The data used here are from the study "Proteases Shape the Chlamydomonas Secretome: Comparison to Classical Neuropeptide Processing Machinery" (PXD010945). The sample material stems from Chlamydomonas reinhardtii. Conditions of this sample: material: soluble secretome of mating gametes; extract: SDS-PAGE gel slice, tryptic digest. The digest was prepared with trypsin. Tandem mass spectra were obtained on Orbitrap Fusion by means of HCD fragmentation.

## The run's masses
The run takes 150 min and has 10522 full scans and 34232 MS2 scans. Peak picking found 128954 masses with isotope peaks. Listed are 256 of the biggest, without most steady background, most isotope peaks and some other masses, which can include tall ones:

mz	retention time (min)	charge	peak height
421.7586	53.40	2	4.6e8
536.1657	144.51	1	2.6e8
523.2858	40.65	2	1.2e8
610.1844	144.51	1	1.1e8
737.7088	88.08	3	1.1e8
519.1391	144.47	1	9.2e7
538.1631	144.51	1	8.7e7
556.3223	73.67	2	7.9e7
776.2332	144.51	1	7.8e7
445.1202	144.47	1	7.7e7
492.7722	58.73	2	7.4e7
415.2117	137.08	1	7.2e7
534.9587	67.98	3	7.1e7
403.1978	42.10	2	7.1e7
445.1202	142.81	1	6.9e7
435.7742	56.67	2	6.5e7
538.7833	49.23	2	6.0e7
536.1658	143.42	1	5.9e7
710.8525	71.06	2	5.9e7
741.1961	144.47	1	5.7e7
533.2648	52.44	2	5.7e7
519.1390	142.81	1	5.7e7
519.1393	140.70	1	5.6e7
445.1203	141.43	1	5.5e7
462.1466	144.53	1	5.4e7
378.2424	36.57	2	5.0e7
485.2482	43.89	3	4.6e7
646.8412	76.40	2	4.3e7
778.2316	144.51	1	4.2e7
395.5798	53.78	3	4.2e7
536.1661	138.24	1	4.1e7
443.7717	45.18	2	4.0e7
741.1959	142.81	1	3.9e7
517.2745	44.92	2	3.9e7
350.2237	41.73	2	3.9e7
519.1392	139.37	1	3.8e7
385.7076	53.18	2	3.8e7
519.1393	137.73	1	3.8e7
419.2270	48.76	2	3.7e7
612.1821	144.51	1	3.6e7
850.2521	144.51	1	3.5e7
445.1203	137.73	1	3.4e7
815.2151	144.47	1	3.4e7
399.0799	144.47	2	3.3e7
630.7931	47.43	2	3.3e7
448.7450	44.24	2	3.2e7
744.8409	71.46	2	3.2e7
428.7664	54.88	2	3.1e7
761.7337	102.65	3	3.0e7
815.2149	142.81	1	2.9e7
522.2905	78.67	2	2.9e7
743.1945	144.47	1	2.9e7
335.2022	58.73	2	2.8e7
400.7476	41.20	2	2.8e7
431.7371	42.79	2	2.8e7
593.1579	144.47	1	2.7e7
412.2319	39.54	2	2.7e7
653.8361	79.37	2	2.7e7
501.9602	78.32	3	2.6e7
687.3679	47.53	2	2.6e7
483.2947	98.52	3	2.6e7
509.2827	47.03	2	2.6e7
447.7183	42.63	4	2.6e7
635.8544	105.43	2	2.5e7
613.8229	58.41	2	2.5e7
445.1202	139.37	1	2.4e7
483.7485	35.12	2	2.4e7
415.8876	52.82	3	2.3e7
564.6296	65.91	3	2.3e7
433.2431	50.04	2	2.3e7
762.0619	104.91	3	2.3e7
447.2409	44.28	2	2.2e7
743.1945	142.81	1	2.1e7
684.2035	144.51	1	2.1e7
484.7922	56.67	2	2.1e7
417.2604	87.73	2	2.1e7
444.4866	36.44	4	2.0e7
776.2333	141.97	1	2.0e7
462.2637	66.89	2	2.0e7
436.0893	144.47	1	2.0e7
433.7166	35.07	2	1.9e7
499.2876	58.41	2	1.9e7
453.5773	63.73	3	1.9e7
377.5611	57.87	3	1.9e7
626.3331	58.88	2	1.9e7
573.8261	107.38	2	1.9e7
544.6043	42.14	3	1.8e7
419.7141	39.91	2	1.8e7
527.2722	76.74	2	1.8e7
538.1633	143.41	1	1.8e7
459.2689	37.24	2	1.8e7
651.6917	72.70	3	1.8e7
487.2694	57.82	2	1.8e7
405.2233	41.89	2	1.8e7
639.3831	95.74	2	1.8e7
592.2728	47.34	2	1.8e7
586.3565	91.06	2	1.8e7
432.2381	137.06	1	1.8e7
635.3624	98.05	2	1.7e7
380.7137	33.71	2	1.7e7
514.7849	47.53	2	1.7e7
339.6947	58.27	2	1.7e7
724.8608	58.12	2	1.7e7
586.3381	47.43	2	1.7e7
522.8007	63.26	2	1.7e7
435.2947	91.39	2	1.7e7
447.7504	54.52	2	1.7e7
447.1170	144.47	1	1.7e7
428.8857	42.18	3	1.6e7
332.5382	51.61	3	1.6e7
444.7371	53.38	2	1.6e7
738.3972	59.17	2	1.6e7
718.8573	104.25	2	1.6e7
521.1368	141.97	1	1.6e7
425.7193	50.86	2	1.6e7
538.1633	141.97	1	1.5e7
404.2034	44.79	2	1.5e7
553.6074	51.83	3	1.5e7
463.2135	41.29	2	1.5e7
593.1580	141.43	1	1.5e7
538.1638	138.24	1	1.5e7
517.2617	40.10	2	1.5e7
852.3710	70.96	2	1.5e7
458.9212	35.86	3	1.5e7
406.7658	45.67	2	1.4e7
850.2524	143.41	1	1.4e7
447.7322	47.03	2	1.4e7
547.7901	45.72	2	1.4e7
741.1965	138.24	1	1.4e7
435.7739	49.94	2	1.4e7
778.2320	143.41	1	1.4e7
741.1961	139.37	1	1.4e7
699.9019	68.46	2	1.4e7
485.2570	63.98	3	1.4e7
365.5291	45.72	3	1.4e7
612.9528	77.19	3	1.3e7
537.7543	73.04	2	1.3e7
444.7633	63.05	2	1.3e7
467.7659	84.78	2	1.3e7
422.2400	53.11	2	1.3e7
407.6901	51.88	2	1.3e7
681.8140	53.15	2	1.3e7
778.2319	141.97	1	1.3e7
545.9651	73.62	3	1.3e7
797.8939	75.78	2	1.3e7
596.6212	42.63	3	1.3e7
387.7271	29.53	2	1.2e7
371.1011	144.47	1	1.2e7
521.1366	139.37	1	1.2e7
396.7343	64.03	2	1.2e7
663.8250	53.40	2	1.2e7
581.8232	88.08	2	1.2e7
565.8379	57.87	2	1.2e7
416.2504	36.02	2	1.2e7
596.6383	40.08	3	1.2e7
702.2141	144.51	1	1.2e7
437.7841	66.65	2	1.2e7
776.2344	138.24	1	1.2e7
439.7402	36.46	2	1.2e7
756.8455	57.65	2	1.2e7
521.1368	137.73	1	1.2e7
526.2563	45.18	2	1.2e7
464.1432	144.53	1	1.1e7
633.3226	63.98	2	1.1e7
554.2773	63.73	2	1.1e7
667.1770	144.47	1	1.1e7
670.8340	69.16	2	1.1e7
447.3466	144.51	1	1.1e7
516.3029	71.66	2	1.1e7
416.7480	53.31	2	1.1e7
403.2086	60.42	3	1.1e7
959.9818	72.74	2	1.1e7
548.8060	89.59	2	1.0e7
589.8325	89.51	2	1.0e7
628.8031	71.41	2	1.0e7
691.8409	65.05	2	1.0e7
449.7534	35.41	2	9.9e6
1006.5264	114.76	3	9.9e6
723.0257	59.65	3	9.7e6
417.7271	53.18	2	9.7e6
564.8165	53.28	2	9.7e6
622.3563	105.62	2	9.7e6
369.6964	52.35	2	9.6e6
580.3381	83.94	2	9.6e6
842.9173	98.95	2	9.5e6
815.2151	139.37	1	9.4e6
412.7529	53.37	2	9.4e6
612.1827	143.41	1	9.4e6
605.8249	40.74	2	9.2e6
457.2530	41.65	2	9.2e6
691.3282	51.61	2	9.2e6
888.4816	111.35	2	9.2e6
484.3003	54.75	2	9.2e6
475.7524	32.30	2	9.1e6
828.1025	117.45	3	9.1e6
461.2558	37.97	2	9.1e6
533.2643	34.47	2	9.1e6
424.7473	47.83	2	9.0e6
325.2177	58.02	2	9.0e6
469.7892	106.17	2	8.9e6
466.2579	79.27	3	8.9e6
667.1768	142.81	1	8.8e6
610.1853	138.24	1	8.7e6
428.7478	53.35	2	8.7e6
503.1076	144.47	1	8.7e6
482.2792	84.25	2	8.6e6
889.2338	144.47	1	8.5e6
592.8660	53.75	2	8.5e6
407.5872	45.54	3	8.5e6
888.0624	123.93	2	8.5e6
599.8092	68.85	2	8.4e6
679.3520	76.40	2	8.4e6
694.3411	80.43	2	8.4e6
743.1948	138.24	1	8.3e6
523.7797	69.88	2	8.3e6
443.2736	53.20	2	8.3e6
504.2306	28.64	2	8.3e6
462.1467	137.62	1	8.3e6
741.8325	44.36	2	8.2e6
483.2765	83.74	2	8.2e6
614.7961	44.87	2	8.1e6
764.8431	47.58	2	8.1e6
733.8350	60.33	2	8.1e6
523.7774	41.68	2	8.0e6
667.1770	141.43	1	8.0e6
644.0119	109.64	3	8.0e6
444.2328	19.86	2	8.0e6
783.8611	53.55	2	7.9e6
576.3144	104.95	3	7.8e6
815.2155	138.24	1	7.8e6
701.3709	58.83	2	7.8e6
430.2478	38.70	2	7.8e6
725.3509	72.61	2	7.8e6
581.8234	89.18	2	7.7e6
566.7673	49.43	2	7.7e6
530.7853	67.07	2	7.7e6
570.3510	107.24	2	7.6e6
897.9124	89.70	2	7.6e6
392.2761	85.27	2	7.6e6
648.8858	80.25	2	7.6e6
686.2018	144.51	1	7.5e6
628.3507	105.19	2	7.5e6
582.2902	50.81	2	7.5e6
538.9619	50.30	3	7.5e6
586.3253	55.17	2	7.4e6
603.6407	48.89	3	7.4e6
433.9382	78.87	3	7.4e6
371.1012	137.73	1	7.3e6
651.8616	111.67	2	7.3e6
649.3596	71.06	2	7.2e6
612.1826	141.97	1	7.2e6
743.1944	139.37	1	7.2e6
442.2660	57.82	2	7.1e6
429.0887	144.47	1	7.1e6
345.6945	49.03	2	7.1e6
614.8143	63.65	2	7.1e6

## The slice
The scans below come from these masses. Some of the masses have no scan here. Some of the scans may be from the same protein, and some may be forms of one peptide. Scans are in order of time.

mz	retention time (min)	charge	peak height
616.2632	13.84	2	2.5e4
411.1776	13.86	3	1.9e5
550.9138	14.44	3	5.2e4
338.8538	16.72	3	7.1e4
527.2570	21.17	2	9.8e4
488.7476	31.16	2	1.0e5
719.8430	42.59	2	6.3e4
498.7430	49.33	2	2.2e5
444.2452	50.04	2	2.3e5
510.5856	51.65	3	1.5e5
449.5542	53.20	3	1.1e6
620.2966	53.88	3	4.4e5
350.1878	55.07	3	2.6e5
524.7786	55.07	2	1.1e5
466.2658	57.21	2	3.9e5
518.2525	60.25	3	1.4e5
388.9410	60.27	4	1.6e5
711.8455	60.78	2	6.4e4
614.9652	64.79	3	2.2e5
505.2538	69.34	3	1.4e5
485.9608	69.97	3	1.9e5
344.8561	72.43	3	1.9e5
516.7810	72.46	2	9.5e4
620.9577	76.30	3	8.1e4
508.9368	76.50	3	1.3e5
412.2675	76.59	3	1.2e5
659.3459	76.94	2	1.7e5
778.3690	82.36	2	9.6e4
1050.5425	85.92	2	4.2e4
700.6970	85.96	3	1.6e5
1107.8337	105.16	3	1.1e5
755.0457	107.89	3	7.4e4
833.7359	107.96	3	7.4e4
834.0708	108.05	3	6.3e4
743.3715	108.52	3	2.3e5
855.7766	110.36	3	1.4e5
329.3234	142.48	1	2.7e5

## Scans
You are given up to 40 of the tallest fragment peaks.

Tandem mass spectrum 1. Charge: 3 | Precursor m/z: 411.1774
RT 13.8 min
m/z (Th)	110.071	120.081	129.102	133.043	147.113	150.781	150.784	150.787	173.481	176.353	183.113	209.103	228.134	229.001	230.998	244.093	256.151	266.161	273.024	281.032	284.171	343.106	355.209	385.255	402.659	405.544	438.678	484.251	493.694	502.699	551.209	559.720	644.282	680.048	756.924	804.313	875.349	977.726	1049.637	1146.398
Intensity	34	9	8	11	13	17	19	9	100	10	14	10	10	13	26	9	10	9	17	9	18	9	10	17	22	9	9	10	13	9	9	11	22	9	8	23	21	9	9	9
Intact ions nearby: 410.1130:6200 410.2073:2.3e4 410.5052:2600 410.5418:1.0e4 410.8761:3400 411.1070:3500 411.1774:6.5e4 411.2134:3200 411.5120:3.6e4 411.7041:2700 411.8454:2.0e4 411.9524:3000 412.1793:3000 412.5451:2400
Assigned peaks: 147.113 = y1, 284.171 = y2, 355.209 = y3, 484.251 = y4, 644.282 = y5, 804.313 = y6, 402.659 = y6++, 875.349 = y7, 502.699 = y8++, 559.720 = y9++, 228.134 = b2, 129.102 = y1-H2O, 266.161 = y2-H2O, 493.694 = y8-H2O++, 551.209 = y9-NH3++, 110.071 = imm(H), 133.043 = imm(C(cam))
Suggested sequence: LNEAC[Carbamidomethyl]C[Carbamidomethyl]EAHK [very high]
Source protein: 1-deoxy-D-xylulose-5-phosphate reductoisomerase (CHLRE_12g546050v5, A0A2K3D6J2)

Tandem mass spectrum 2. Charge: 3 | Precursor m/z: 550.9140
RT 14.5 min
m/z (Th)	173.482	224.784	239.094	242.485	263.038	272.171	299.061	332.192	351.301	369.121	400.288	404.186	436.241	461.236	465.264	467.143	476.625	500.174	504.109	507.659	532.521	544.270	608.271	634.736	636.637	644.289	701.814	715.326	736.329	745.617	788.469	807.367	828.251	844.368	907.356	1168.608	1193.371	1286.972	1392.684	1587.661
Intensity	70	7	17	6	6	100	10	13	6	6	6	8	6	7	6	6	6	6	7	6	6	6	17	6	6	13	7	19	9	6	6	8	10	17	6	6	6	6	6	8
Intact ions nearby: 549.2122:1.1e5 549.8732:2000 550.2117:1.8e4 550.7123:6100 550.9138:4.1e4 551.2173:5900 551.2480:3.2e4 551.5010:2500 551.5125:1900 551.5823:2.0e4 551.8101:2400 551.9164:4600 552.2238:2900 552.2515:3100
Assigned peaks: 332.192 = y4, 461.236 = y5, 608.271 = y6, 736.329 = y7, 807.367 = y8, 404.186 = y8++, 644.289 = b6, 715.326 = b7, 844.368 = b8, 544.270 = y6-CH4SO
Suggested sequence: KEEEAGAEAQM[Oxidation]EGAGK [high]
Source protein: Uncharacterized protein (CHLRE_09g414200v5, A8J4X1)

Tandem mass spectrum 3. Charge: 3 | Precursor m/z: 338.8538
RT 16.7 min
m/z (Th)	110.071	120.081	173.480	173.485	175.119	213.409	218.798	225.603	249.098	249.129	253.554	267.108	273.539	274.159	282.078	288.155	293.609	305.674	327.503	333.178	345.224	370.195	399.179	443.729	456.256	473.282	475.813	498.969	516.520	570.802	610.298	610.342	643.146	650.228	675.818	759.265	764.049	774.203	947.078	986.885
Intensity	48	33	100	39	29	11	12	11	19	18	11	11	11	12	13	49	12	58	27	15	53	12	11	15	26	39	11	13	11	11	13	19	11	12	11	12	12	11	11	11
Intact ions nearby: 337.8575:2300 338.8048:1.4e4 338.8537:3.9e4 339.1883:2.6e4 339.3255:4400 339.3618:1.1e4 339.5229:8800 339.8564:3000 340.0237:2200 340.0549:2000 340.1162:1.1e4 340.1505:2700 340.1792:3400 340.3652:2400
Assigned peaks: 175.119 = y1, 345.224 = y3, 473.282 = y4, 610.342 = y5, 305.674 = y5++, 370.195 = y6++, 443.729 = y7++, 456.256 = y4-NH3, 333.178 = p-NH3+++, 249.098 = int(EH-H2O), 267.108 = int(EH), 110.071 = imm(H), 120.081 = imm(F)
Suggested sequence: KFEHQGIR [very high]
Source protein: Uncharacterized protein (CHLRE_09g414200v5, A8J4X1)

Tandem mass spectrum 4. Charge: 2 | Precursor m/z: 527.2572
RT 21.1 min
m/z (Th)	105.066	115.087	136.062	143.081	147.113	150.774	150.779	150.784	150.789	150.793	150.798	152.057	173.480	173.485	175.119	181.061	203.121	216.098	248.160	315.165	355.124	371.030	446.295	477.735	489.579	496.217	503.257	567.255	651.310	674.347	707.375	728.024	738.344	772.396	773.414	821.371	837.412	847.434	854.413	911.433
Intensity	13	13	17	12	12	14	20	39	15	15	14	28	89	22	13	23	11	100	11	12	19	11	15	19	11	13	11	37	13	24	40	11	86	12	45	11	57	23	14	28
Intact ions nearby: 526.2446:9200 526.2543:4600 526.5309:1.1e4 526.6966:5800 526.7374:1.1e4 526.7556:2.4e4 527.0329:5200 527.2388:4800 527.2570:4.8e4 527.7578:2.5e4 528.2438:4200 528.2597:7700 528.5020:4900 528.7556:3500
Assigned peaks: 147.113 = y1, 248.160 = y2, 446.295 = y4, 707.375 = y6, 854.413 = y7, 911.433 = y8, 143.081 = b2, 847.434 = y8-CH4SO, 115.087 = a2
Suggested sequence: AAGM[Oxidation]TC[Carbamidomethyl]VVTK [high]
Source protein: Uncharacterized protein (CHLRE_03g206550v5, A8IX81)

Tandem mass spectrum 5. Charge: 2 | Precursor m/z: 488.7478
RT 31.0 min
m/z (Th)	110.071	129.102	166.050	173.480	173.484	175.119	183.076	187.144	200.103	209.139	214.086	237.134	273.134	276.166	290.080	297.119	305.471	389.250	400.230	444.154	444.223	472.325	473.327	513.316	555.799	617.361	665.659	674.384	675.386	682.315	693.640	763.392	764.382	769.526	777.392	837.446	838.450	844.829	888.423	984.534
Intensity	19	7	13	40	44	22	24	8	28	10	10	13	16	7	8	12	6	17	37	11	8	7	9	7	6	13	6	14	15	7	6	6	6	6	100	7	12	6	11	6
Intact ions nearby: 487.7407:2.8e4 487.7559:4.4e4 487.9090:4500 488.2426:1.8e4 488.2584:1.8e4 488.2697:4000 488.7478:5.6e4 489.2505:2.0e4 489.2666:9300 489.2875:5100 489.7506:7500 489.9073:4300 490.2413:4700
Assigned peaks: 175.119 = y1, 276.166 = y2, 389.250 = y3, 617.361 = y5, 777.392 = y6, 200.103 = b2, 888.423 = y7-NH3, 444.223 = y7-H2O++, 183.076 = b2-NH3
Suggested sequence: AQC[Carbamidomethyl]EVLTR [very high]
Source protein: Aspartate aminotransferase (CHLRE_09g387726v5, A8J129)

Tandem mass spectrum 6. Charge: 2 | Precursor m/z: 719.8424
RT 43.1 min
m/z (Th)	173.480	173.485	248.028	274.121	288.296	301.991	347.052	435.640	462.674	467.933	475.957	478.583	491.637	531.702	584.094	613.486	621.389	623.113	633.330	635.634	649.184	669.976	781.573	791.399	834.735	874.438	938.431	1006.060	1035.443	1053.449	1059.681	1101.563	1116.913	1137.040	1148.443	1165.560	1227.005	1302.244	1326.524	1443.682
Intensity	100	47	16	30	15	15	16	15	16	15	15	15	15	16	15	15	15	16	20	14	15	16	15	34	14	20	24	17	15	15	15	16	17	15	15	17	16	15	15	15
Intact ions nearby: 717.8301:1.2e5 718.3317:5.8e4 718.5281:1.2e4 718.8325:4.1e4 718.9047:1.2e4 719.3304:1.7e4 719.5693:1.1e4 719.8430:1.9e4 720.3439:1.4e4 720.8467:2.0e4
Assigned peaks: 633.330 = y6, 791.399 = y8, 938.431 = y9, 1165.560 = y11, 274.121 = b2, 874.438 = y9-CH4SO, 1101.563 = y11-CH4SO
Suggested sequence: LC[Carbamidomethyl]NIM[Oxidation]SASSANVR [high]
Source protein: Uncharacterized protein (CHLRE_03g206550v5, A8IX81)

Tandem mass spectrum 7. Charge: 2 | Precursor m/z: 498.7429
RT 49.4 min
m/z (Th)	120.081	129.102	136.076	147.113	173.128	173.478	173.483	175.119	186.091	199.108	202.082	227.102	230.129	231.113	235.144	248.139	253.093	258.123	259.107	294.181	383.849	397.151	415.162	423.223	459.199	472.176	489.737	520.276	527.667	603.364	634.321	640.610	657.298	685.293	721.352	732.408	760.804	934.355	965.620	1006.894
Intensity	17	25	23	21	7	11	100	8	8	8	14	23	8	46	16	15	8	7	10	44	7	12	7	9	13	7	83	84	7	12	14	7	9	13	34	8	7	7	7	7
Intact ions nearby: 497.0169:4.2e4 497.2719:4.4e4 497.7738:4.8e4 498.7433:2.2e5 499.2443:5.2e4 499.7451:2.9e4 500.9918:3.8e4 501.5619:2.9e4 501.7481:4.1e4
Assigned peaks: 147.113 = y1, 294.181 = y2, 423.223 = y3, 520.276 = y4, 634.321 = y5, 721.352 = y6, 129.102 = y1-H2O, 258.123 = b2-H2O, 259.107 = b2-NH3, 459.199 = b4-H2O, 685.293 = b6-H2O, 248.139 = a2, 489.737 = p-H2O++, 199.108 = int(PE-CO), 202.082 = int(SN), 227.102 = int(PE), 120.081 = imm(F)
Suggested sequence: QFSNPEFK [very high]
Source protein: Uncharacterized protein (CHLRE_01g049050v5, A8HN96)

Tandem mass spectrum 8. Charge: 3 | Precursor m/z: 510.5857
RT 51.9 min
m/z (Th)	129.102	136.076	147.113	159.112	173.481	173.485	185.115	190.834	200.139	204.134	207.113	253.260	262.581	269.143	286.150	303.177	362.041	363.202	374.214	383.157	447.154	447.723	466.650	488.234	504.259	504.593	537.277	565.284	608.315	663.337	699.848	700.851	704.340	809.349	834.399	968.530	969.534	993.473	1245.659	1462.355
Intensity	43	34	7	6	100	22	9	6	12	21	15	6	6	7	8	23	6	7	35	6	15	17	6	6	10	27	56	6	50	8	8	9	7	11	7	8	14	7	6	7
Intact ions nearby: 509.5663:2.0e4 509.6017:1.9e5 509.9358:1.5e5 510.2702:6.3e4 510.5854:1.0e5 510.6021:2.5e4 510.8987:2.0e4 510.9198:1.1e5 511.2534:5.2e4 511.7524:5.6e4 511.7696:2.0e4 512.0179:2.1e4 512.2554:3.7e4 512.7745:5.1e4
Assigned peaks: 303.177 = y3, 374.214 = y4, 537.277 = y5, 269.143 = y5++, 608.315 = y6, 200.139 = b2, 363.202 = b3, 809.349 = b7, 993.473 = b9, 286.150 = y3-NH3, 488.234 = b9-H2O++, 447.154 = int(PSM[Oxidation]D), 136.076 = imm(Y)
Suggested sequence: AKYPSM[Oxidation]DLAYAAGR [very high]
Source protein: 1-deoxy-D-xylulose-5-phosphate reductoisomerase (CHLRE_12g546050v5, A0A2K3D6J2)

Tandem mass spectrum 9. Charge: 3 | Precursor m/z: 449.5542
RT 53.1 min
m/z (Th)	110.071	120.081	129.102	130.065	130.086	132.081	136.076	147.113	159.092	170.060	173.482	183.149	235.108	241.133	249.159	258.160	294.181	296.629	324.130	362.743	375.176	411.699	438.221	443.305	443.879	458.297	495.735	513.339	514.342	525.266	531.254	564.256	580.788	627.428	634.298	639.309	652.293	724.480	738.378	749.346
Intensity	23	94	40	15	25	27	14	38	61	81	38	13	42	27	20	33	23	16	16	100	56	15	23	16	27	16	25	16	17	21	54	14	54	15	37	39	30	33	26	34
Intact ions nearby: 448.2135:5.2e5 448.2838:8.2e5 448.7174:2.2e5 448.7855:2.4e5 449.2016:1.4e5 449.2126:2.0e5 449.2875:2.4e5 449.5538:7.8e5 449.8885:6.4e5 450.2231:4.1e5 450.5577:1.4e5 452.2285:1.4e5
Assigned peaks: 147.113 = y1, 294.181 = y2, 525.266 = y5, 639.309 = y6, 738.378 = y7, 438.221 = y8++, 495.735 = y9++, 531.254 = y10++, 580.788 = y11++, 411.699 = b7++, 129.102 = y1-H2O, 130.086 = y1-NH3, 258.160 = a2, 443.879 = p-NH3+++, 235.108 = int(SF), 324.130 = int(ADH), 110.071 = imm(H), 120.081 = imm(F), 159.092 = imm(W)
Suggested sequence: WVADHVNSGSFK [very high]
Source protein: 1-deoxy-D-xylulose-5-phosphate reductoisomerase (CHLRE_12g546050v5, A0A2K3D6J2)

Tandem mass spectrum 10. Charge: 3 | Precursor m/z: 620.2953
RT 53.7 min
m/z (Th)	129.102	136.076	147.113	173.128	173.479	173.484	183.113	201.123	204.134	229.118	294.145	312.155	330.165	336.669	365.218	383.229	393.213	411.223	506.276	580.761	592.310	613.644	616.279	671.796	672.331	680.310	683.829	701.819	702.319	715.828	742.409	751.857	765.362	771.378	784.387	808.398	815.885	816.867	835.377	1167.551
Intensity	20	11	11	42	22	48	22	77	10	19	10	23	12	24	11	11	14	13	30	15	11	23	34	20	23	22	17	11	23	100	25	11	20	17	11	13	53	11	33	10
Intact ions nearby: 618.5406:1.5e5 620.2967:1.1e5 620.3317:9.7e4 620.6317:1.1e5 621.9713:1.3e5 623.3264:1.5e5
Assigned peaks: 147.113 = y1, 204.134 = y2, 835.377 = y7, 580.761 = y10++, 616.279 = y11++, 680.310 = y12++, 715.828 = y13++, 765.362 = y14++, 815.885 = y15++, 229.118 = b2, 330.165 = b3, 129.102 = y1-H2O, 771.378 = y7-CH4SO, 1167.551 = y11-CH4SO, 671.796 = y12-NH3++, 683.829 = y13-CH4SO++, 312.155 = b3-H2O, 411.223 = b4-H2O, 201.123 = a2
Suggested sequence: EVTVAQATSHPNWSM[Oxidation]GK [very high]
Source protein: 1-deoxy-D-xylulose-5-phosphate reductoisomerase (CHLRE_12g546050v5, A0A2K3D6J2)

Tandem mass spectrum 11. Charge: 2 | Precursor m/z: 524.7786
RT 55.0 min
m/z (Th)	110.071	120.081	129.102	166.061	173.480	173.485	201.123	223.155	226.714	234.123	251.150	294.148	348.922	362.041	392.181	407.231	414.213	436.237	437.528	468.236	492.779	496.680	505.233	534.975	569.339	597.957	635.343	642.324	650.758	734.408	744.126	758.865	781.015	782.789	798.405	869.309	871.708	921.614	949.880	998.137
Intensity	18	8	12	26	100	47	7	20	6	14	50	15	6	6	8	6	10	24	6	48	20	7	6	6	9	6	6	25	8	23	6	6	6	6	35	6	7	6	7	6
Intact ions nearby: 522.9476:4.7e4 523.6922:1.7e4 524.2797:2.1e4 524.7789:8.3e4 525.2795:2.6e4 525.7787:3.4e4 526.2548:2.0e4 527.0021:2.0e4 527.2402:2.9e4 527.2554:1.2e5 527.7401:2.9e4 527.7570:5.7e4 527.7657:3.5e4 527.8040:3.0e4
Assigned peaks: 294.148 = y2, 407.231 = y3, 635.343 = y5, 798.405 = y6, 468.236 = y7++, 251.150 = b2, 414.213 = b3, 642.324 = b5, 129.102 = y1-H2O, 505.233 = y4-NH3, 734.408 = y6-CH4SO, 436.237 = y7-CH4SO++, 223.155 = a2, 492.779 = p-CH4SO++, 392.181 = int(YLD), 110.071 = imm(H)
Suggested sequence: IHYLDIM[Oxidation]K [very high]
Source protein: 1-deoxy-D-xylulose-5-phosphate reductoisomerase (CHLRE_12g546050v5, A0A2K3D6J2)

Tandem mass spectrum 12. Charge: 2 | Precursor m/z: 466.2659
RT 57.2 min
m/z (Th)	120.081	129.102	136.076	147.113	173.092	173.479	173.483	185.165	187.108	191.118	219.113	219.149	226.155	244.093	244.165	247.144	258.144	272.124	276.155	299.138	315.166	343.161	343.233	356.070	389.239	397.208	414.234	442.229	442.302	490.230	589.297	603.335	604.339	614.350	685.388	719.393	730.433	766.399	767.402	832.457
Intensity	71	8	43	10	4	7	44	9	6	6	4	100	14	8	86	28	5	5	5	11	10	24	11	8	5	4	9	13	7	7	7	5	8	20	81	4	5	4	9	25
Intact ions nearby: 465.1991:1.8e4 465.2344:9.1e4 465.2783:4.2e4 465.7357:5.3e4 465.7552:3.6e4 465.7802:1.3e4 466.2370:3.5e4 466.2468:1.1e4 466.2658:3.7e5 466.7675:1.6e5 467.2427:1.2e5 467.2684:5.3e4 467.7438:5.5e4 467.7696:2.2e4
Assigned peaks: 147.113 = y1, 244.165 = y2, 343.233 = y3, 442.302 = y4, 614.350 = y6, 685.388 = y7, 832.457 = y8, 247.144 = b2, 490.230 = b5, 589.297 = b6, 129.102 = y1-H2O, 226.155 = y2-H2O, 767.402 = b8-H2O, 219.149 = a2, 191.118 = int(FA-CO), 219.113 = int(FA), 244.093 = int(AGD), 272.124 = int(GDV), 343.161 = int(AGDV), 120.081 = imm(F)
Suggested sequence: VFAGDVVPK [very high]
Source protein: Uncharacterized protein (CHLRE_03g206550v5, A8IX81)

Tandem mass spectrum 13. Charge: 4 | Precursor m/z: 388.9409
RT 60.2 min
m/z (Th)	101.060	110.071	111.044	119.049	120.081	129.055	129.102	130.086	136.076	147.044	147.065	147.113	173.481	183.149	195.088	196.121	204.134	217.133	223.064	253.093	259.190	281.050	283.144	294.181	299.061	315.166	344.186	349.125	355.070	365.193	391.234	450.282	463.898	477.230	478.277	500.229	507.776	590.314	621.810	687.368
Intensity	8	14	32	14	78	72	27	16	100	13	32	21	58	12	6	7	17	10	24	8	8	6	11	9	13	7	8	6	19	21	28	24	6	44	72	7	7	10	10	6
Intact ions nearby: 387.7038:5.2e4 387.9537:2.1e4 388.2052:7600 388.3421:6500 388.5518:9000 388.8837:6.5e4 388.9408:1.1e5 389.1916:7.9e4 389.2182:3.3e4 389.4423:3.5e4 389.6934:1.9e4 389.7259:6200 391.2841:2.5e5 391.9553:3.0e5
Assigned peaks: 147.113 = y1, 294.181 = y2, 391.234 = y3, 196.121 = y3++, 621.810 = y10++, 463.898 = y11+++, 129.102 = y1-H2O, 130.086 = y1-NH3, 283.144 = a2, 110.071 = imm(H), 120.081 = imm(F), 136.076 = imm(Y)
Suggested sequence: YFNDHLDKEPFK [high]
Source protein: Uncharacterized protein (CHLRE_03g206550v5, A8IX81)

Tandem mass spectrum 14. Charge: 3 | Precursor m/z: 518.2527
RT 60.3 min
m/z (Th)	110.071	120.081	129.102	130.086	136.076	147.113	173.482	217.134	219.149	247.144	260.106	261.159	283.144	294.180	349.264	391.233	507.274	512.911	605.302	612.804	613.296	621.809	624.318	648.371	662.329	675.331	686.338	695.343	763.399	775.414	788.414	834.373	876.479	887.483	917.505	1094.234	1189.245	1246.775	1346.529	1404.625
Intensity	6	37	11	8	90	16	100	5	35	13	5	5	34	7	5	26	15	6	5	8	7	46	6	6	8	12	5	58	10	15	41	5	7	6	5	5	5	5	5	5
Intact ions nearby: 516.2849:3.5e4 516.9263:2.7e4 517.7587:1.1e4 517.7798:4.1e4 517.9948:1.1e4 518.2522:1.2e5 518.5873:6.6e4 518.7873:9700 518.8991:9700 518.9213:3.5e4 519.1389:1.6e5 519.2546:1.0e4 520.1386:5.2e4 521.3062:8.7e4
Same neutral mass as scan 13, in a different charge state and at about the same time. Recurring here: that scan's y1, y2, y3 and y10++.
Assigned peaks: 147.113 = y1, 294.180 = y2, 391.233 = y3, 648.371 = y5, 763.399 = y6, 876.479 = y7, 507.274 = y8++, 621.809 = y10++, 695.343 = y11++, 129.102 = y1-H2O, 130.086 = y1-NH3, 612.804 = y10-H2O++, 613.296 = y10-NH3++, 686.338 = y11-H2O++, 283.144 = a2, 110.071 = imm(H), 120.081 = imm(F), 136.076 = imm(Y)
Suggested sequence: YFNDHLDKEPFK [very high]
Source protein: Uncharacterized protein (CHLRE_03g206550v5, A8IX81)

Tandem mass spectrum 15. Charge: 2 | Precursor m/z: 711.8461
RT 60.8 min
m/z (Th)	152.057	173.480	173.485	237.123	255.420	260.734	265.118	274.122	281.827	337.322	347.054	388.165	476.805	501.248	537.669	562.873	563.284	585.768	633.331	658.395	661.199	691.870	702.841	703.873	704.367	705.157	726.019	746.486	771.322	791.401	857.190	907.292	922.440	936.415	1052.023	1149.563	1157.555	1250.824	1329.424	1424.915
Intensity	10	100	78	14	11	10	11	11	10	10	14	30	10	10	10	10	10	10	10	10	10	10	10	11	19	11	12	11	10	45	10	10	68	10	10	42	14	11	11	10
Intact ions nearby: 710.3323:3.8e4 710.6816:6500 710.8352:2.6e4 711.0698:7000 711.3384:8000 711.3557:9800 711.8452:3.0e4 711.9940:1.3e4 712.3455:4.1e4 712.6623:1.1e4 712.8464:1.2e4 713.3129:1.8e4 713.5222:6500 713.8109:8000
Relative to scan 6, the neutral mass is about 15.99 Da lighter. Recurring here: scan 6's b2, y6 and y8. Shifted by that mass: scan 6's y9 to 922.440, y11 to 1149.563.
Assigned peaks: 633.331 = y6, 704.367 = y7, 791.401 = y8, 922.440 = y9, 1149.563 = y11, 274.122 = b2, 388.165 = b3, 501.248 = b4, 702.841 = p-H2O++
Suggested sequence: LC[Carbamidomethyl]NIMSASSANVR [very high]
Source protein: Uncharacterized protein (CHLRE_03g206550v5, A8IX81)

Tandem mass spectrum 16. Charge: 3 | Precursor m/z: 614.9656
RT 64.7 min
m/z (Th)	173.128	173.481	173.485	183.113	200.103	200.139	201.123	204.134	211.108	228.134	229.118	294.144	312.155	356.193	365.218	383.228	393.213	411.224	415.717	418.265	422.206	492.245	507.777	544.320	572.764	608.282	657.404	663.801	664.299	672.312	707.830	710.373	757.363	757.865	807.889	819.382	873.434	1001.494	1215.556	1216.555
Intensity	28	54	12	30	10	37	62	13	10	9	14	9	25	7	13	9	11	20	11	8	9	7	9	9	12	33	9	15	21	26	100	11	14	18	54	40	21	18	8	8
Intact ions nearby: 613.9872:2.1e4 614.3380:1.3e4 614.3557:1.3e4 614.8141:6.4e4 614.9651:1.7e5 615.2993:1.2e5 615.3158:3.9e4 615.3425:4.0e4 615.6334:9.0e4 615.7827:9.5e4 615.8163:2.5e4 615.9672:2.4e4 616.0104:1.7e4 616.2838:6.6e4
Relative to scan 10, this peptide measures about 15.99 Da lighter. Shared peaks include that scan's b2 and y2. Shifted by that mass, divided by the ion's charge: scan 10's y7 to 819.382, y10++ to 572.764, y12++ to 672.312, y13++ to 707.830, y14++ to 757.363.
Assigned peaks: 204.134 = y2, 422.206 = y4, 608.282 = y5, 819.382 = y7, 572.764 = y10++, 1215.556 = y11, 672.312 = y12++, 707.830 = y13++, 757.363 = y14++, 807.889 = y15++, 229.118 = b2, 663.801 = y12-NH3++, 211.108 = b2-H2O, 312.155 = b3-H2O, 411.224 = b4-H2O, 201.123 = a2, 200.103 = int(AQ), 664.299 = y12-NH3++ iso1, 757.865 = y14++ iso1, 1216.555 = y11 iso1
Suggested sequence: EVTVAQATSHPNWSMGK [very high]
Source protein: 1-deoxy-D-xylulose-5-phosphate reductoisomerase (CHLRE_12g546050v5, A0A2K3D6J2)

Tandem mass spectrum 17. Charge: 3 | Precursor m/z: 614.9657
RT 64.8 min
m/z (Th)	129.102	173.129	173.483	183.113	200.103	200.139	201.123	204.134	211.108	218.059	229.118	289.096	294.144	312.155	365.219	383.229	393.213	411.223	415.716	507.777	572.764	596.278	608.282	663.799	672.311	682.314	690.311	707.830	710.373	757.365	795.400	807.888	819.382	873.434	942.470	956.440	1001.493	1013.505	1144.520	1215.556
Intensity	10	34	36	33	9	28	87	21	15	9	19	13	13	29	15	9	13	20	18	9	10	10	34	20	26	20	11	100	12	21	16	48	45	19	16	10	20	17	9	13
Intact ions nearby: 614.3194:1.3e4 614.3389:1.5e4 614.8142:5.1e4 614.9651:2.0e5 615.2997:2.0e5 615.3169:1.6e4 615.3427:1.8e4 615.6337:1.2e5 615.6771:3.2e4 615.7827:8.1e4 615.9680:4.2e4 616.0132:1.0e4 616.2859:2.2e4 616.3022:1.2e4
The same precursor as scan 16 and at about the same time. Shared peaks include scan 16's y5, y7, y10++, y11, y12++, y13++, y14++ and y15++.
Assigned peaks: 204.134 = y2, 608.282 = y5, 819.382 = y7, 956.440 = y8, 1144.520 = y10, 572.764 = y10++, 1215.556 = y11, 672.311 = y12++, 707.830 = y13++, 757.365 = y14++, 807.888 = y15++, 229.118 = b2, 129.102 = y1-H2O, 663.799 = y12-NH3++, 211.108 = b2-H2O, 312.155 = b3-H2O, 411.223 = b4-H2O, 201.123 = a2, 200.103 = int(AQ)
Suggested sequence: EVTVAQATSHPNWSMGK [very high]
Source protein: 1-deoxy-D-xylulose-5-phosphate reductoisomerase (CHLRE_12g546050v5, A0A2K3D6J2)
Probably mixed in: GC[Carbamidomethyl]AFLTYENR, 2+, precursor 615.78. Ions: 218.059 = b2, 289.096 = b3, 682.314 = y5, 795.400 = y6, 942.470 = y7, 1013.505 = y8

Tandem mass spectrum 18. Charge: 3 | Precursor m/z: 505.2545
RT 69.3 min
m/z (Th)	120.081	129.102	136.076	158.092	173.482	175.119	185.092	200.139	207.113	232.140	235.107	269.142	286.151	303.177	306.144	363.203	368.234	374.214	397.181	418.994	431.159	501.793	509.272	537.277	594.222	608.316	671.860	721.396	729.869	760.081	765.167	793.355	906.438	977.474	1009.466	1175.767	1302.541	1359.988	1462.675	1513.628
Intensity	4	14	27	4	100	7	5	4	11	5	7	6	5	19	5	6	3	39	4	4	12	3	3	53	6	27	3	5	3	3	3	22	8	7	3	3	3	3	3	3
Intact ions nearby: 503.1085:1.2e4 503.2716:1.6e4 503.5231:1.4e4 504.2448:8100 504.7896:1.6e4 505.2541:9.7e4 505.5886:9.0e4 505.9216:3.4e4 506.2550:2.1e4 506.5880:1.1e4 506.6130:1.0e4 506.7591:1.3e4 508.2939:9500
Against scan 8, the neutral mass is about 15.99 Da lighter. The peaks in common include that scan's b2, b3, y3, y4, y5, y5++ and y6. Shifted by that mass: scan 8's b7 to 793.355, b9 to 977.474.
Assigned peaks: 175.119 = y1, 232.140 = y2, 303.177 = y3, 374.214 = y4, 537.277 = y5, 269.142 = y5++, 608.316 = y6, 721.396 = y7, 200.139 = b2, 363.203 = b3, 793.355 = b7, 397.181 = b7++, 906.438 = b8, 977.474 = b9, 158.092 = y1-NH3, 286.151 = y3-NH3, 185.092 = int(PS), 207.113 = int(AY-CO), 235.107 = int(AY), 306.144 = int(AYA), 431.159 = int(PSMD), 136.076 = imm(Y)
Suggested sequence: AKYPSMDLAYAAGR [very high]
Source protein: 1-deoxy-D-xylulose-5-phosphate reductoisomerase (CHLRE_12g546050v5, A0A2K3D6J2)

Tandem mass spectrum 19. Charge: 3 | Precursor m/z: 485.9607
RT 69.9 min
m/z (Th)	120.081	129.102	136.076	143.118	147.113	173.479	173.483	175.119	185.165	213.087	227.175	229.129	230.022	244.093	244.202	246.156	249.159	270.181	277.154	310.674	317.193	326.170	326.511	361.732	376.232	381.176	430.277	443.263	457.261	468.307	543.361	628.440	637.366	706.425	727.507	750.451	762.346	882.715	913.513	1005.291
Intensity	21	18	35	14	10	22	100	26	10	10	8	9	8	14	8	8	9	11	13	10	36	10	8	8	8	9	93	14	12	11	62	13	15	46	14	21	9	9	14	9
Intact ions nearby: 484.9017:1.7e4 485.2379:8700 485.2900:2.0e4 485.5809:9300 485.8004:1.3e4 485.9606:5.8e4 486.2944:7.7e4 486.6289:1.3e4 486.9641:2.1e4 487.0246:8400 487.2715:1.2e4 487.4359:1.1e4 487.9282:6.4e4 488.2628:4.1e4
Assigned peaks: 175.119 = y1, 246.156 = y2, 317.193 = y3, 430.277 = y4, 543.361 = y5, 706.425 = y6, 443.263 = y12+++, 129.102 = b2++, 637.366 = b6, 750.451 = b7, 913.513 = b8, 457.261 = b8++, 229.129 = y2-NH3, 310.674 = b6-NH3++, 213.087 = int(PD), 227.175 = int(LL), 249.159 = int(IY-CO), 277.154 = int(IY), 326.170 = int(PDI), 381.176 = int(PAPD), 136.076 = imm(Y)
Suggested sequence: KKPAPDIYLLAAR [very high]
Source protein: Uncharacterized protein (CHLRE_03g206550v5, A8IX81)

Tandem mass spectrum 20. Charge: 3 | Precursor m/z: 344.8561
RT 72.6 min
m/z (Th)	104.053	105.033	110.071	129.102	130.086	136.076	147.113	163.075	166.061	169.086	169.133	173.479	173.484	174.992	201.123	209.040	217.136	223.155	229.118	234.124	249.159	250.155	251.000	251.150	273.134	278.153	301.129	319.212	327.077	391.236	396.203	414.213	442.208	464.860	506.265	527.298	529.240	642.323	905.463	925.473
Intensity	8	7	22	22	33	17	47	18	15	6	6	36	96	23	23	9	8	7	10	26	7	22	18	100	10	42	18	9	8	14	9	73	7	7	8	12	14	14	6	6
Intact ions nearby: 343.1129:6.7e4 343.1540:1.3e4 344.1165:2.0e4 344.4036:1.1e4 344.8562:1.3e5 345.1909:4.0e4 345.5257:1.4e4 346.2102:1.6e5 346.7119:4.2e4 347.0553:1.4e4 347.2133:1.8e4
Relative to scan 11, the neutral mass is about 16.00 Da lighter. Recurring here: scan 11's b2, b3 and b5. Moved by the same mass: that scan's y2 to 278.153, y3 to 391.236.
Assigned peaks: 147.113 = y1, 278.153 = y2, 391.236 = y3, 506.265 = y4, 251.150 = b2, 414.213 = b3, 527.298 = b4, 642.323 = b5, 129.102 = y1-H2O, 130.086 = y1-NH3, 396.203 = b3-H2O, 223.155 = a2, 201.123 = int(LD-CO), 229.118 = int(LD), 273.134 = int(HY-CO), 301.129 = int(HY), 529.240 = int(HYLD), 104.053 = imm(M), 110.071 = imm(H), 136.076 = imm(Y)
Suggested sequence: IHYLDIMK [very high]
Source protein: 1-deoxy-D-xylulose-5-phosphate reductoisomerase (CHLRE_12g546050v5, A0A2K3D6J2)

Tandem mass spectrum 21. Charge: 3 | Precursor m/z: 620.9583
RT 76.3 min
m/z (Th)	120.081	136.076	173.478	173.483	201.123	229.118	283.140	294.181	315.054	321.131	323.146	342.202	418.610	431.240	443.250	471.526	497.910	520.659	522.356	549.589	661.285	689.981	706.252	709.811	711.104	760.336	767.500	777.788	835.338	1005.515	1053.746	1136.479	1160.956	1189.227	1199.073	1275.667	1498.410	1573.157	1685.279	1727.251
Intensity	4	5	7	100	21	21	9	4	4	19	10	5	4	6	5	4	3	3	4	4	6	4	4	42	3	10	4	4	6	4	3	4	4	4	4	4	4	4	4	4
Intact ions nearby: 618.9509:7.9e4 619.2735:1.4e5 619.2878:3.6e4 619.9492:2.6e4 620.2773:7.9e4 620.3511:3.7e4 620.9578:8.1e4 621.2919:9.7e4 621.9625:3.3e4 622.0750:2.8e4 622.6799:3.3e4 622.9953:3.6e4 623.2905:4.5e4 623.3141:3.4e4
Assigned peaks: 294.181 = y2, 431.240 = y3, 835.338 = y6, 1136.479 = y9, 661.285 = y11++, 709.811 = y12++, 760.336 = y13++, 229.118 = b2, 342.202 = b3, 443.250 = b4, 201.123 = a2, 283.140 = int(PGQ), 120.081 = imm(F)
Suggested sequence: VELTPGQGPFC[Carbamidomethyl]EDHFK [very high]
Source protein: SOUL heme-binding protein (CHLRE_06g299700v5, A0A2K3DQW1)

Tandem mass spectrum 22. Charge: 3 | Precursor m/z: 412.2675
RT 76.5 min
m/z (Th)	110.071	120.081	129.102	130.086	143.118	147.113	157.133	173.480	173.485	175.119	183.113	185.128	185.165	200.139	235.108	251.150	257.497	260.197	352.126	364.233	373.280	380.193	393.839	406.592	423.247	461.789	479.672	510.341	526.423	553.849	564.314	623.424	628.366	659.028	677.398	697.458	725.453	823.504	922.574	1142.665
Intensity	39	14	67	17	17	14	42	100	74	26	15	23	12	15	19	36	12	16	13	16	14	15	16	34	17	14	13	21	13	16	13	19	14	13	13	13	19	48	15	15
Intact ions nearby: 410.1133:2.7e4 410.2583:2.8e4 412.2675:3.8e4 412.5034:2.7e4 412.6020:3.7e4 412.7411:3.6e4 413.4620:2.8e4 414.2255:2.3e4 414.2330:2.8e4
Assigned peaks: 147.113 = y1, 260.197 = y2, 373.280 = y3, 510.341 = y4, 623.424 = y5, 823.504 = y7, 922.574 = y8, 461.789 = y8++, 553.849 = y10++, 200.139 = b2, 725.453 = b7, 129.102 = y1-H2O, 130.086 = y1-NH3, 183.113 = b2-NH3, 423.247 = b8-NH3++, 697.458 = a7, 406.592 = p-NH3+++, 364.233 = int(LHL), 380.193 = int(ELH), 110.071 = imm(H)
Suggested sequence: KALVAELHLLK [very high]
Source protein: Uncharacterized protein (CHLRE_03g206550v5, A8IX81)

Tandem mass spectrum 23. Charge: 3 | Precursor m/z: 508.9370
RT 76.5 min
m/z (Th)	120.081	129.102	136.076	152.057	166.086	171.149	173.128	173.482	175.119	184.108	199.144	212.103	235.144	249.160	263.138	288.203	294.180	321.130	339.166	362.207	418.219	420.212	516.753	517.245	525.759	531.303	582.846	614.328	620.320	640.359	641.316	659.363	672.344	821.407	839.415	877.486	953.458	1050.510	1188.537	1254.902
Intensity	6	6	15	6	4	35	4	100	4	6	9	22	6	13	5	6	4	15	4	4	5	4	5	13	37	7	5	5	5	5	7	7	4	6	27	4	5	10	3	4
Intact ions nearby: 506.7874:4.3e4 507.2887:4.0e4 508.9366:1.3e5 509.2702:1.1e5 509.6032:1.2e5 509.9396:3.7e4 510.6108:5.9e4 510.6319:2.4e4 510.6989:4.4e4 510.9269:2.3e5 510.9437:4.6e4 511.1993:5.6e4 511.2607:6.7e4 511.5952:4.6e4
Assigned peaks: 641.316 = y5, 839.415 = y7, 420.212 = y7++, 953.458 = y8, 1050.510 = y9, 525.759 = y9++, 199.144 = b2, 362.207 = b3, 129.102 = y1-H2O, 821.407 = y7-H2O, 516.753 = y9-H2O++, 517.245 = y9-NH3++, 171.149 = a2, 136.076 = imm(Y)
Suggested sequence: VVYLPNPTWGNHK [very high]
Source protein: Aspartate aminotransferase (CHLRE_09g387726v5, A8J129)

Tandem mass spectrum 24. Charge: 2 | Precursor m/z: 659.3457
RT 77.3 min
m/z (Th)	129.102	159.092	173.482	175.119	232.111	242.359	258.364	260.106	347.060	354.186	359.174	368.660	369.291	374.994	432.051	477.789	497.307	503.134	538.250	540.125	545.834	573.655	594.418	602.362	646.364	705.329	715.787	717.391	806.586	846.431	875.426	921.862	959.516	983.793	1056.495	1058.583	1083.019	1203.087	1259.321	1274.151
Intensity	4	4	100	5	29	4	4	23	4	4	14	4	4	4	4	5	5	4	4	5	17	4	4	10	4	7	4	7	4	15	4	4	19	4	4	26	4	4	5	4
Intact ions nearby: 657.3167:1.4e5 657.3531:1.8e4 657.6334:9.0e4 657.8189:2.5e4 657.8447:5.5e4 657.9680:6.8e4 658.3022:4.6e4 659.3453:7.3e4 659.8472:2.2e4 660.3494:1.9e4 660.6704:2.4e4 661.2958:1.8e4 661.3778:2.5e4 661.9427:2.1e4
Assigned peaks: 175.119 = y1, 602.362 = y6, 717.391 = y7, 846.431 = y8, 959.516 = y9, 1058.583 = y10, 260.106 = b2, 359.174 = b3, 232.111 = a2
Suggested sequence: C[Carbamidomethyl]VVIEDSGIGLR [very high]
Source protein: Uncharacterized protein (CHLRE_03g206550v5, A8IX81)

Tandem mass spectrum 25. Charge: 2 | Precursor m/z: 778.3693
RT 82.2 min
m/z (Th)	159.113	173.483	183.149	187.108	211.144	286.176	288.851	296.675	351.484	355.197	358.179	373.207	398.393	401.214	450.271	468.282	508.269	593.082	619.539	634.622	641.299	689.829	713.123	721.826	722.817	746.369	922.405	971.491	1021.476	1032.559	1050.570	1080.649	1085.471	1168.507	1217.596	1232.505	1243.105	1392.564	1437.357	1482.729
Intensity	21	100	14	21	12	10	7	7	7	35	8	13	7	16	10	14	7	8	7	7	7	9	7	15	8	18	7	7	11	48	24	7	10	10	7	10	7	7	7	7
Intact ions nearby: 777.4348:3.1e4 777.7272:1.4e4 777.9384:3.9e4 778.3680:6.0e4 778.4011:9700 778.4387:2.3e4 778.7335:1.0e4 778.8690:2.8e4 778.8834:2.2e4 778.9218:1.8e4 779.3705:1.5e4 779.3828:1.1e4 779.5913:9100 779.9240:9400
Assigned peaks: 401.214 = y3, 922.405 = y7, 1085.471 = y8, 1232.505 = y9, 721.826 = y11++, 211.144 = b2, 1021.476 = y8-CH4SO, 1168.507 = y9-CH4SO, 689.829 = y11-CH4SO++, 183.149 = a2, 746.369 = p-CH4SO++
Suggested sequence: LPIM[Oxidation]YTM[Oxidation]SWPER [high]
Source protein: 1-deoxy-D-xylulose-5-phosphate reductoisomerase (CHLRE_12g546050v5, A0A2K3D6J2)

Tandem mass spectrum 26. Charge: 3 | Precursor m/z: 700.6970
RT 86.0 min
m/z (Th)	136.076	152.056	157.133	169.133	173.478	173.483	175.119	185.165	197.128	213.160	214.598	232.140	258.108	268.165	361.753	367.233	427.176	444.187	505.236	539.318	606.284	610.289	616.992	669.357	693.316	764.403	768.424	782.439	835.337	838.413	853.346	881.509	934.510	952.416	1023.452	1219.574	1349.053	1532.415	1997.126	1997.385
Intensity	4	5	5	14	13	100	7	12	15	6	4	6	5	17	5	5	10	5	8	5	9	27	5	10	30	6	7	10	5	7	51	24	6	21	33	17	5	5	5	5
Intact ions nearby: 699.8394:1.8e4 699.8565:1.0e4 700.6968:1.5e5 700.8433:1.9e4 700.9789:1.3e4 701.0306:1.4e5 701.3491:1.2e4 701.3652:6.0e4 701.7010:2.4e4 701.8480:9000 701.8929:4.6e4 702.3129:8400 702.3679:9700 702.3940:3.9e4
Assigned peaks: 175.119 = y1, 505.236 = y4, 606.284 = y5, 693.316 = y6, 853.346 = y7, 427.176 = y7++, 952.416 = y8, 1023.452 = y9, 1219.574 = y11, 610.289 = y11++, 213.160 = b2, 782.439 = b9, 881.509 = b10, 835.337 = y7-H2O, 185.165 = a2, 169.133 = int(VP-CO), 197.128 = int(VP), 258.108 = int(GEA), 268.165 = int(PVA), 367.233 = int(VPVA)
Suggested sequence: LVGEAIAAGVPVAVC[Carbamidomethyl]STSNER [very high]
Source protein: Uncharacterized protein (CHLRE_03g206550v5, A8IX81)

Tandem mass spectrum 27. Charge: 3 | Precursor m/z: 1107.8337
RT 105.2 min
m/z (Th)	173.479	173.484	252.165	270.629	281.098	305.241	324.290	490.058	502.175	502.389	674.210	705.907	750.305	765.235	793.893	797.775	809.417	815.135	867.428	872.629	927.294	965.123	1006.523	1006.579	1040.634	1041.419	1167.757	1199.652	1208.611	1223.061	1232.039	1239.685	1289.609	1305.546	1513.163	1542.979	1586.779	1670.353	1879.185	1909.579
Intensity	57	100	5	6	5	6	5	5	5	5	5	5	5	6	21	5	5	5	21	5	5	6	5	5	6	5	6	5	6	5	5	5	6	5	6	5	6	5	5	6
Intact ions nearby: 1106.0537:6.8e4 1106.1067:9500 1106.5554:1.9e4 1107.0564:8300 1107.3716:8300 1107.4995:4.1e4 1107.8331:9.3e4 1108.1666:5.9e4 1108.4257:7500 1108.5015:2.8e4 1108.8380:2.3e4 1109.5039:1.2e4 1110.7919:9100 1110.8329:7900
Assigned peaks: 1289.609 = y13, 1586.779 = y16, 793.893 = y16++, 867.428 = y17++
Suggested sequence: SSYTQDEDFTGADAVFPSLGGDSDAGQVTLNR picked at isotope +1 [low]
Source protein: Uncharacterized protein (CHLRE_03g206550v5, A8IX81), if the peptide is right

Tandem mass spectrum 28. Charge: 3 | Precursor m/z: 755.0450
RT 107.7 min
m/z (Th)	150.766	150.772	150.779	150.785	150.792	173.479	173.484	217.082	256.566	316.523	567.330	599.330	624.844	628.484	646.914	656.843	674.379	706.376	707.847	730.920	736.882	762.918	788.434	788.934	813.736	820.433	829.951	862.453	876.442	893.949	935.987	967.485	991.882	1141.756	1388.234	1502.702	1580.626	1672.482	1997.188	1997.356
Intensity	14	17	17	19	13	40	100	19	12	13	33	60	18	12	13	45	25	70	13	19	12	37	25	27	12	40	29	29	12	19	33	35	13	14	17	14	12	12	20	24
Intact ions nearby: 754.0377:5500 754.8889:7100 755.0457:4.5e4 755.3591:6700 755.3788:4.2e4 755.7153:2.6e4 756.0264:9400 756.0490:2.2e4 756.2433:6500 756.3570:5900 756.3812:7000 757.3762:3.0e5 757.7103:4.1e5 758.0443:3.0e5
Assigned peaks: 599.330 = y12++, 656.843 = y13++, 706.376 = y14++, 762.918 = y15++, 820.433 = y16++, 893.949 = y17++, 967.485 = y18++, 217.082 = b2, 567.330 = y12-CH4SO++, 624.844 = y13-CH4SO++, 674.379 = y14-CH4SO++, 730.920 = y15-CH4SO++, 788.434 = y16-CH4SO++, 788.934 = y16-CH4SO++ iso1
Suggested sequence: TDLFM[Oxidation]DLVDGGAM[Oxidation]PLRPGVAR [high]
Source protein: Uncharacterized protein (CHLRE_03g206550v5, A8IX81)

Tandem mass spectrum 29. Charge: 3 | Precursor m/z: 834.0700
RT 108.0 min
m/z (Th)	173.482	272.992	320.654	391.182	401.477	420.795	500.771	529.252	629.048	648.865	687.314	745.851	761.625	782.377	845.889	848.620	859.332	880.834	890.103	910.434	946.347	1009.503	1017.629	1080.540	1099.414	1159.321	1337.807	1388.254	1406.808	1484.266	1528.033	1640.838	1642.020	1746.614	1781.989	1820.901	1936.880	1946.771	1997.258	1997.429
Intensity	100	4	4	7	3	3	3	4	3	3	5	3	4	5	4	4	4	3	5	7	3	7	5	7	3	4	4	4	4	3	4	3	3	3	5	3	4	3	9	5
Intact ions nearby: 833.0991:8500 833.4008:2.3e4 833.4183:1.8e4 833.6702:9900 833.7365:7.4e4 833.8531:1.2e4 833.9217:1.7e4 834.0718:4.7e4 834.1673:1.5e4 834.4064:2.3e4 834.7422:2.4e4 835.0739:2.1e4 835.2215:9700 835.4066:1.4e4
Assigned peaks: 391.182 = y3, 782.377 = y6, 910.434 = y7, 1009.503 = y8, 1080.540 = y9, 687.314 = b8-H2O
Suggested sequence: AAGTM[Oxidation]TGVLSAANEQAVQMFIDEK picked at isotope +2 [low]
Source protein: 1-deoxy-D-xylulose-5-phosphate reductoisomerase (CHLRE_12g546050v5, A0A2K3D6J2), if the peptide is right

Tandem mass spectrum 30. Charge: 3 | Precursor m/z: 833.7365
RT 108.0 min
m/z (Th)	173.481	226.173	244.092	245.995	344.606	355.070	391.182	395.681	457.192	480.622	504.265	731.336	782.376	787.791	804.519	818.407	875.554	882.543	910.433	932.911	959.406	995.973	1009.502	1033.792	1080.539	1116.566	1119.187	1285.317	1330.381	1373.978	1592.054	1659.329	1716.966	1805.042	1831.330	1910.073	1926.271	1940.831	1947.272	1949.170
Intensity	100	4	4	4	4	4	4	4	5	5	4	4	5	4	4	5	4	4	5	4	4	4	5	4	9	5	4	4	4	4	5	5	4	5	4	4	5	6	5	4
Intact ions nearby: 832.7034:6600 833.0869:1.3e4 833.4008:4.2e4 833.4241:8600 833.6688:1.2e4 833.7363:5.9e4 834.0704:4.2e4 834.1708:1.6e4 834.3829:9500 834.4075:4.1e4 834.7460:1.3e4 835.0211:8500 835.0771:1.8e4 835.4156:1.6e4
Assigned peaks: 391.182 = y3, 504.265 = y4, 782.376 = y6, 910.433 = y7, 1009.502 = y8, 1080.539 = y9, 818.407 = b9
Suggested sequence: AAGTM[Oxidation]TGVLSAANEQAVQMFIDEK picked at isotope +1 [high]
Source protein: 1-deoxy-D-xylulose-5-phosphate reductoisomerase (CHLRE_12g546050v5, A0A2K3D6J2)

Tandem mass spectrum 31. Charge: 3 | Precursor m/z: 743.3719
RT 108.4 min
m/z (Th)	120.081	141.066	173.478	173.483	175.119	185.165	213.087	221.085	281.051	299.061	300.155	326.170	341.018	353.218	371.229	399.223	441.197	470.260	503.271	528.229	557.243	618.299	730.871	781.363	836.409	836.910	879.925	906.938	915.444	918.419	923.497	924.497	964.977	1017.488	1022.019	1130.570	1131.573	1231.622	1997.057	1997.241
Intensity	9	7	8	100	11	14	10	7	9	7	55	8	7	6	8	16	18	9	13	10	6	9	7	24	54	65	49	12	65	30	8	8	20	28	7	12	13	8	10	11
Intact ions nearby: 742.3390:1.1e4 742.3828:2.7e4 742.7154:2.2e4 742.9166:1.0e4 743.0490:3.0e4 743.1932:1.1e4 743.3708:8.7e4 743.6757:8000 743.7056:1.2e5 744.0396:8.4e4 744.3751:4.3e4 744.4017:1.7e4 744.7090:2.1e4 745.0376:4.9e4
Assigned peaks: 175.119 = y1, 503.271 = y4, 618.299 = y5, 781.363 = y6, 918.419 = y7, 1017.488 = y8, 1130.570 = y9, 1231.622 = y10, 836.409 = y14++, 879.925 = y15++, 915.444 = y16++, 964.977 = y17++, 300.155 = b3, 399.223 = b4, 470.260 = b5, 906.938 = y16-NH3++, 371.229 = a4, 213.087 = int(PD), 326.170 = int(PDL), 441.197 = int(PDLD), 836.910 = y14++ iso1, 1131.573 = y9 iso1
Suggested sequence: ADLVASPDLDTIVHYDAWAR [very high]
Source protein: 1-deoxy-D-xylulose-5-phosphate reductoisomerase (CHLRE_12g546050v5, A0A2K3D6J2)

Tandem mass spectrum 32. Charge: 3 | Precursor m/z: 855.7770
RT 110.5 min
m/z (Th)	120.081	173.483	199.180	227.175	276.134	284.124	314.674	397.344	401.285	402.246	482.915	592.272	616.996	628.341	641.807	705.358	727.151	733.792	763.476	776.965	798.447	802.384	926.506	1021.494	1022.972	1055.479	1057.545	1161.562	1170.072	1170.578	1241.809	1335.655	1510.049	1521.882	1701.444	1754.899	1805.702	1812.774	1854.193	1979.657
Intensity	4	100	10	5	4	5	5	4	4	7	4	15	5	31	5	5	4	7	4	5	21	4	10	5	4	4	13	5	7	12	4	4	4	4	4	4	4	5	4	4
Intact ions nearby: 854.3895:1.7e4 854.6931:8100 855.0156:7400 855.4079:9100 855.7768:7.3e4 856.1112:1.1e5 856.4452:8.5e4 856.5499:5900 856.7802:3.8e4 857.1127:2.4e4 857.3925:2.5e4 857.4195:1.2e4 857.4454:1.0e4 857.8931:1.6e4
Assigned peaks: 402.246 = y4, 628.341 = y6, 314.674 = y6++, 798.447 = y8, 926.506 = y9, 1057.545 = y10, 1170.072 = y22++, 227.175 = b2, 1021.494 = b10, 705.358 = b13++, 1161.562 = y22-NH3++, 199.180 = a2, 284.124 = int(PAD), 120.081 = imm(F), 1170.578 = y22++ iso1
Suggested sequence: ILPADSEHSAIFQVMQGLPEGGLR [high]
Source protein: 1-deoxy-D-xylulose-5-phosphate reductoisomerase (CHLRE_12g546050v5, A0A2K3D6J2)

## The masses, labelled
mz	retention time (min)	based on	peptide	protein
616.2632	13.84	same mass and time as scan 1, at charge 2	LNEAC[Carbamidomethyl]C[Carbamidomethyl]EAHK	1-deoxy-D-xylulose-5-phosphate reductoisomerase (A0A2K3D6J2)
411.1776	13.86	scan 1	LNEAC[Carbamidomethyl]C[Carbamidomethyl]EAHK	1-deoxy-D-xylulose-5-phosphate reductoisomerase (A0A2K3D6J2)
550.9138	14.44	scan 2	KEEEAGAEAQM[Oxidation]EGAGK	Uncharacterized protein (A8J4X1)
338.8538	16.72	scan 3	KFEHQGIR	Uncharacterized protein (A8J4X1)
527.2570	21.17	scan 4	AAGM[Oxidation]TC[Carbamidomethyl]VVTK	Uncharacterized protein (A8IX81)
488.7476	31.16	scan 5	AQC[Carbamidomethyl]EVLTR	Aspartate aminotransferase (A8J129)
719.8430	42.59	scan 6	LC[Carbamidomethyl]NIM[Oxidation]SASSANVR	Uncharacterized protein (A8IX81)
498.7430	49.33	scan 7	QFSNPEFK	Uncharacterized protein (A8HN96)
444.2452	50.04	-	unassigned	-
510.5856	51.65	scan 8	AKYPSM[Oxidation]DLAYAAGR	1-deoxy-D-xylulose-5-phosphate reductoisomerase (A0A2K3D6J2)
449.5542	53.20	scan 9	WVADHVNSGSFK	1-deoxy-D-xylulose-5-phosphate reductoisomerase (A0A2K3D6J2)
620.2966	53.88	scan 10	EVTVAQATSHPNWSM[Oxidation]GK	1-deoxy-D-xylulose-5-phosphate reductoisomerase (A0A2K3D6J2)
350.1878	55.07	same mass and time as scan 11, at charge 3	IHYLDIM[Oxidation]K	1-deoxy-D-xylulose-5-phosphate reductoisomerase (A0A2K3D6J2)
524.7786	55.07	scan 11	IHYLDIM[Oxidation]K	1-deoxy-D-xylulose-5-phosphate reductoisomerase (A0A2K3D6J2)
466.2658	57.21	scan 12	VFAGDVVPK	Uncharacterized protein (A8IX81)
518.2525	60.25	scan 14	YFNDHLDKEPFK	Uncharacterized protein (A8IX81)
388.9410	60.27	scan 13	YFNDHLDKEPFK	Uncharacterized protein (A8IX81)
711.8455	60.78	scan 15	LC[Carbamidomethyl]NIMSASSANVR	Uncharacterized protein (A8IX81)
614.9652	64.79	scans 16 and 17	EVTVAQATSHPNWSMGK	1-deoxy-D-xylulose-5-phosphate reductoisomerase (A0A2K3D6J2)
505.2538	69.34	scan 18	AKYPSMDLAYAAGR	1-deoxy-D-xylulose-5-phosphate reductoisomerase (A0A2K3D6J2)
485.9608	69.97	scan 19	KKPAPDIYLLAAR	Uncharacterized protein (A8IX81)
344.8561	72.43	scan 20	IHYLDIMK	1-deoxy-D-xylulose-5-phosphate reductoisomerase (A0A2K3D6J2)
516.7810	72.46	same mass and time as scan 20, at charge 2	IHYLDIMK	1-deoxy-D-xylulose-5-phosphate reductoisomerase (A0A2K3D6J2)
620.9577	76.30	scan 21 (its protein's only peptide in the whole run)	VELTPGQGPFC[Carbamidomethyl]EDHFK	SOUL heme-binding protein (A0A2K3DQW1) (rests on one peptide)
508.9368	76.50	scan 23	VVYLPNPTWGNHK	Aspartate aminotransferase (A8J129)
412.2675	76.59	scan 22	KALVAELHLLK	Uncharacterized protein (A8IX81)
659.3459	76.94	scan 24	C[Carbamidomethyl]VVIEDSGIGLR	Uncharacterized protein (A8IX81)
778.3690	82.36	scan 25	LPIM[Oxidation]YTM[Oxidation]SWPER	1-deoxy-D-xylulose-5-phosphate reductoisomerase (A0A2K3D6J2)
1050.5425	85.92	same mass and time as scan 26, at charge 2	LVGEAIAAGVPVAVC[Carbamidomethyl]STSNER	Uncharacterized protein (A8IX81)
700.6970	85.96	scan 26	LVGEAIAAGVPVAVC[Carbamidomethyl]STSNER	Uncharacterized protein (A8IX81)
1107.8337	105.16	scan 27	SSYTQDEDFTGADAVFPSLGGDSDAGQVTLNR picked at isotope +1 (uncertain)	Uncharacterized protein (A8IX81), if the peptide is right
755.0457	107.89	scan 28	TDLFM[Oxidation]DLVDGGAM[Oxidation]PLRPGVAR	Uncharacterized protein (A8IX81)
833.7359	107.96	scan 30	AAGTM[Oxidation]TGVLSAANEQAVQMFIDEK picked at isotope +1	1-deoxy-D-xylulose-5-phosphate reductoisomerase (A0A2K3D6J2)
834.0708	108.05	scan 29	AAGTM[Oxidation]TGVLSAANEQAVQMFIDEK picked at isotope +2 (uncertain)	1-deoxy-D-xylulose-5-phosphate reductoisomerase (A0A2K3D6J2), if the peptide is right
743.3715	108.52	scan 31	ADLVASPDLDTIVHYDAWAR	1-deoxy-D-xylulose-5-phosphate reductoisomerase (A0A2K3D6J2)
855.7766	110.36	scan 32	ILPADSEHSAIFQVMQGLPEGGLR	1-deoxy-D-xylulose-5-phosphate reductoisomerase (A0A2K3D6J2)
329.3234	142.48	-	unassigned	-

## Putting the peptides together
- Scans 1, 8, 9, 10, 11, 16, 17, 18, 20, 25, 30, 31 and 32: 9 peptides of 1-deoxy-D-xylulose-5-phosphate reductoisomerase (CHLRE_12g546050v5, A0A2K3D6J2). These scans cover residues 200-223, 244-260, 322-333, 360-435 and 437-448 of its 455 residues. Scan 29 may belong here too.
- Scans 2 and 3: 2 peptides of Uncharacterized protein (CHLRE_09g414200v5, A8J4X1). These scans cover residues 65-72 and 302-317 of its 320 residues.
- Scans 4, 6, 12, 13, 14, 15, 19, 22, 24, 26 and 28: 9 peptides of Uncharacterized protein (CHLRE_03g206550v5, A8IX81). These scans cover residues 98-109, 118-170, 190-211, 220-231, 235-244 and 277-289 of its 290 residues. Scan 27 may belong here too.
- Scans 5 and 23: 2 peptides of Aspartate aminotransferase (CHLRE_09g387726v5, A8J129). These scans cover residues 150-162 and 387-394 of its 433 residues.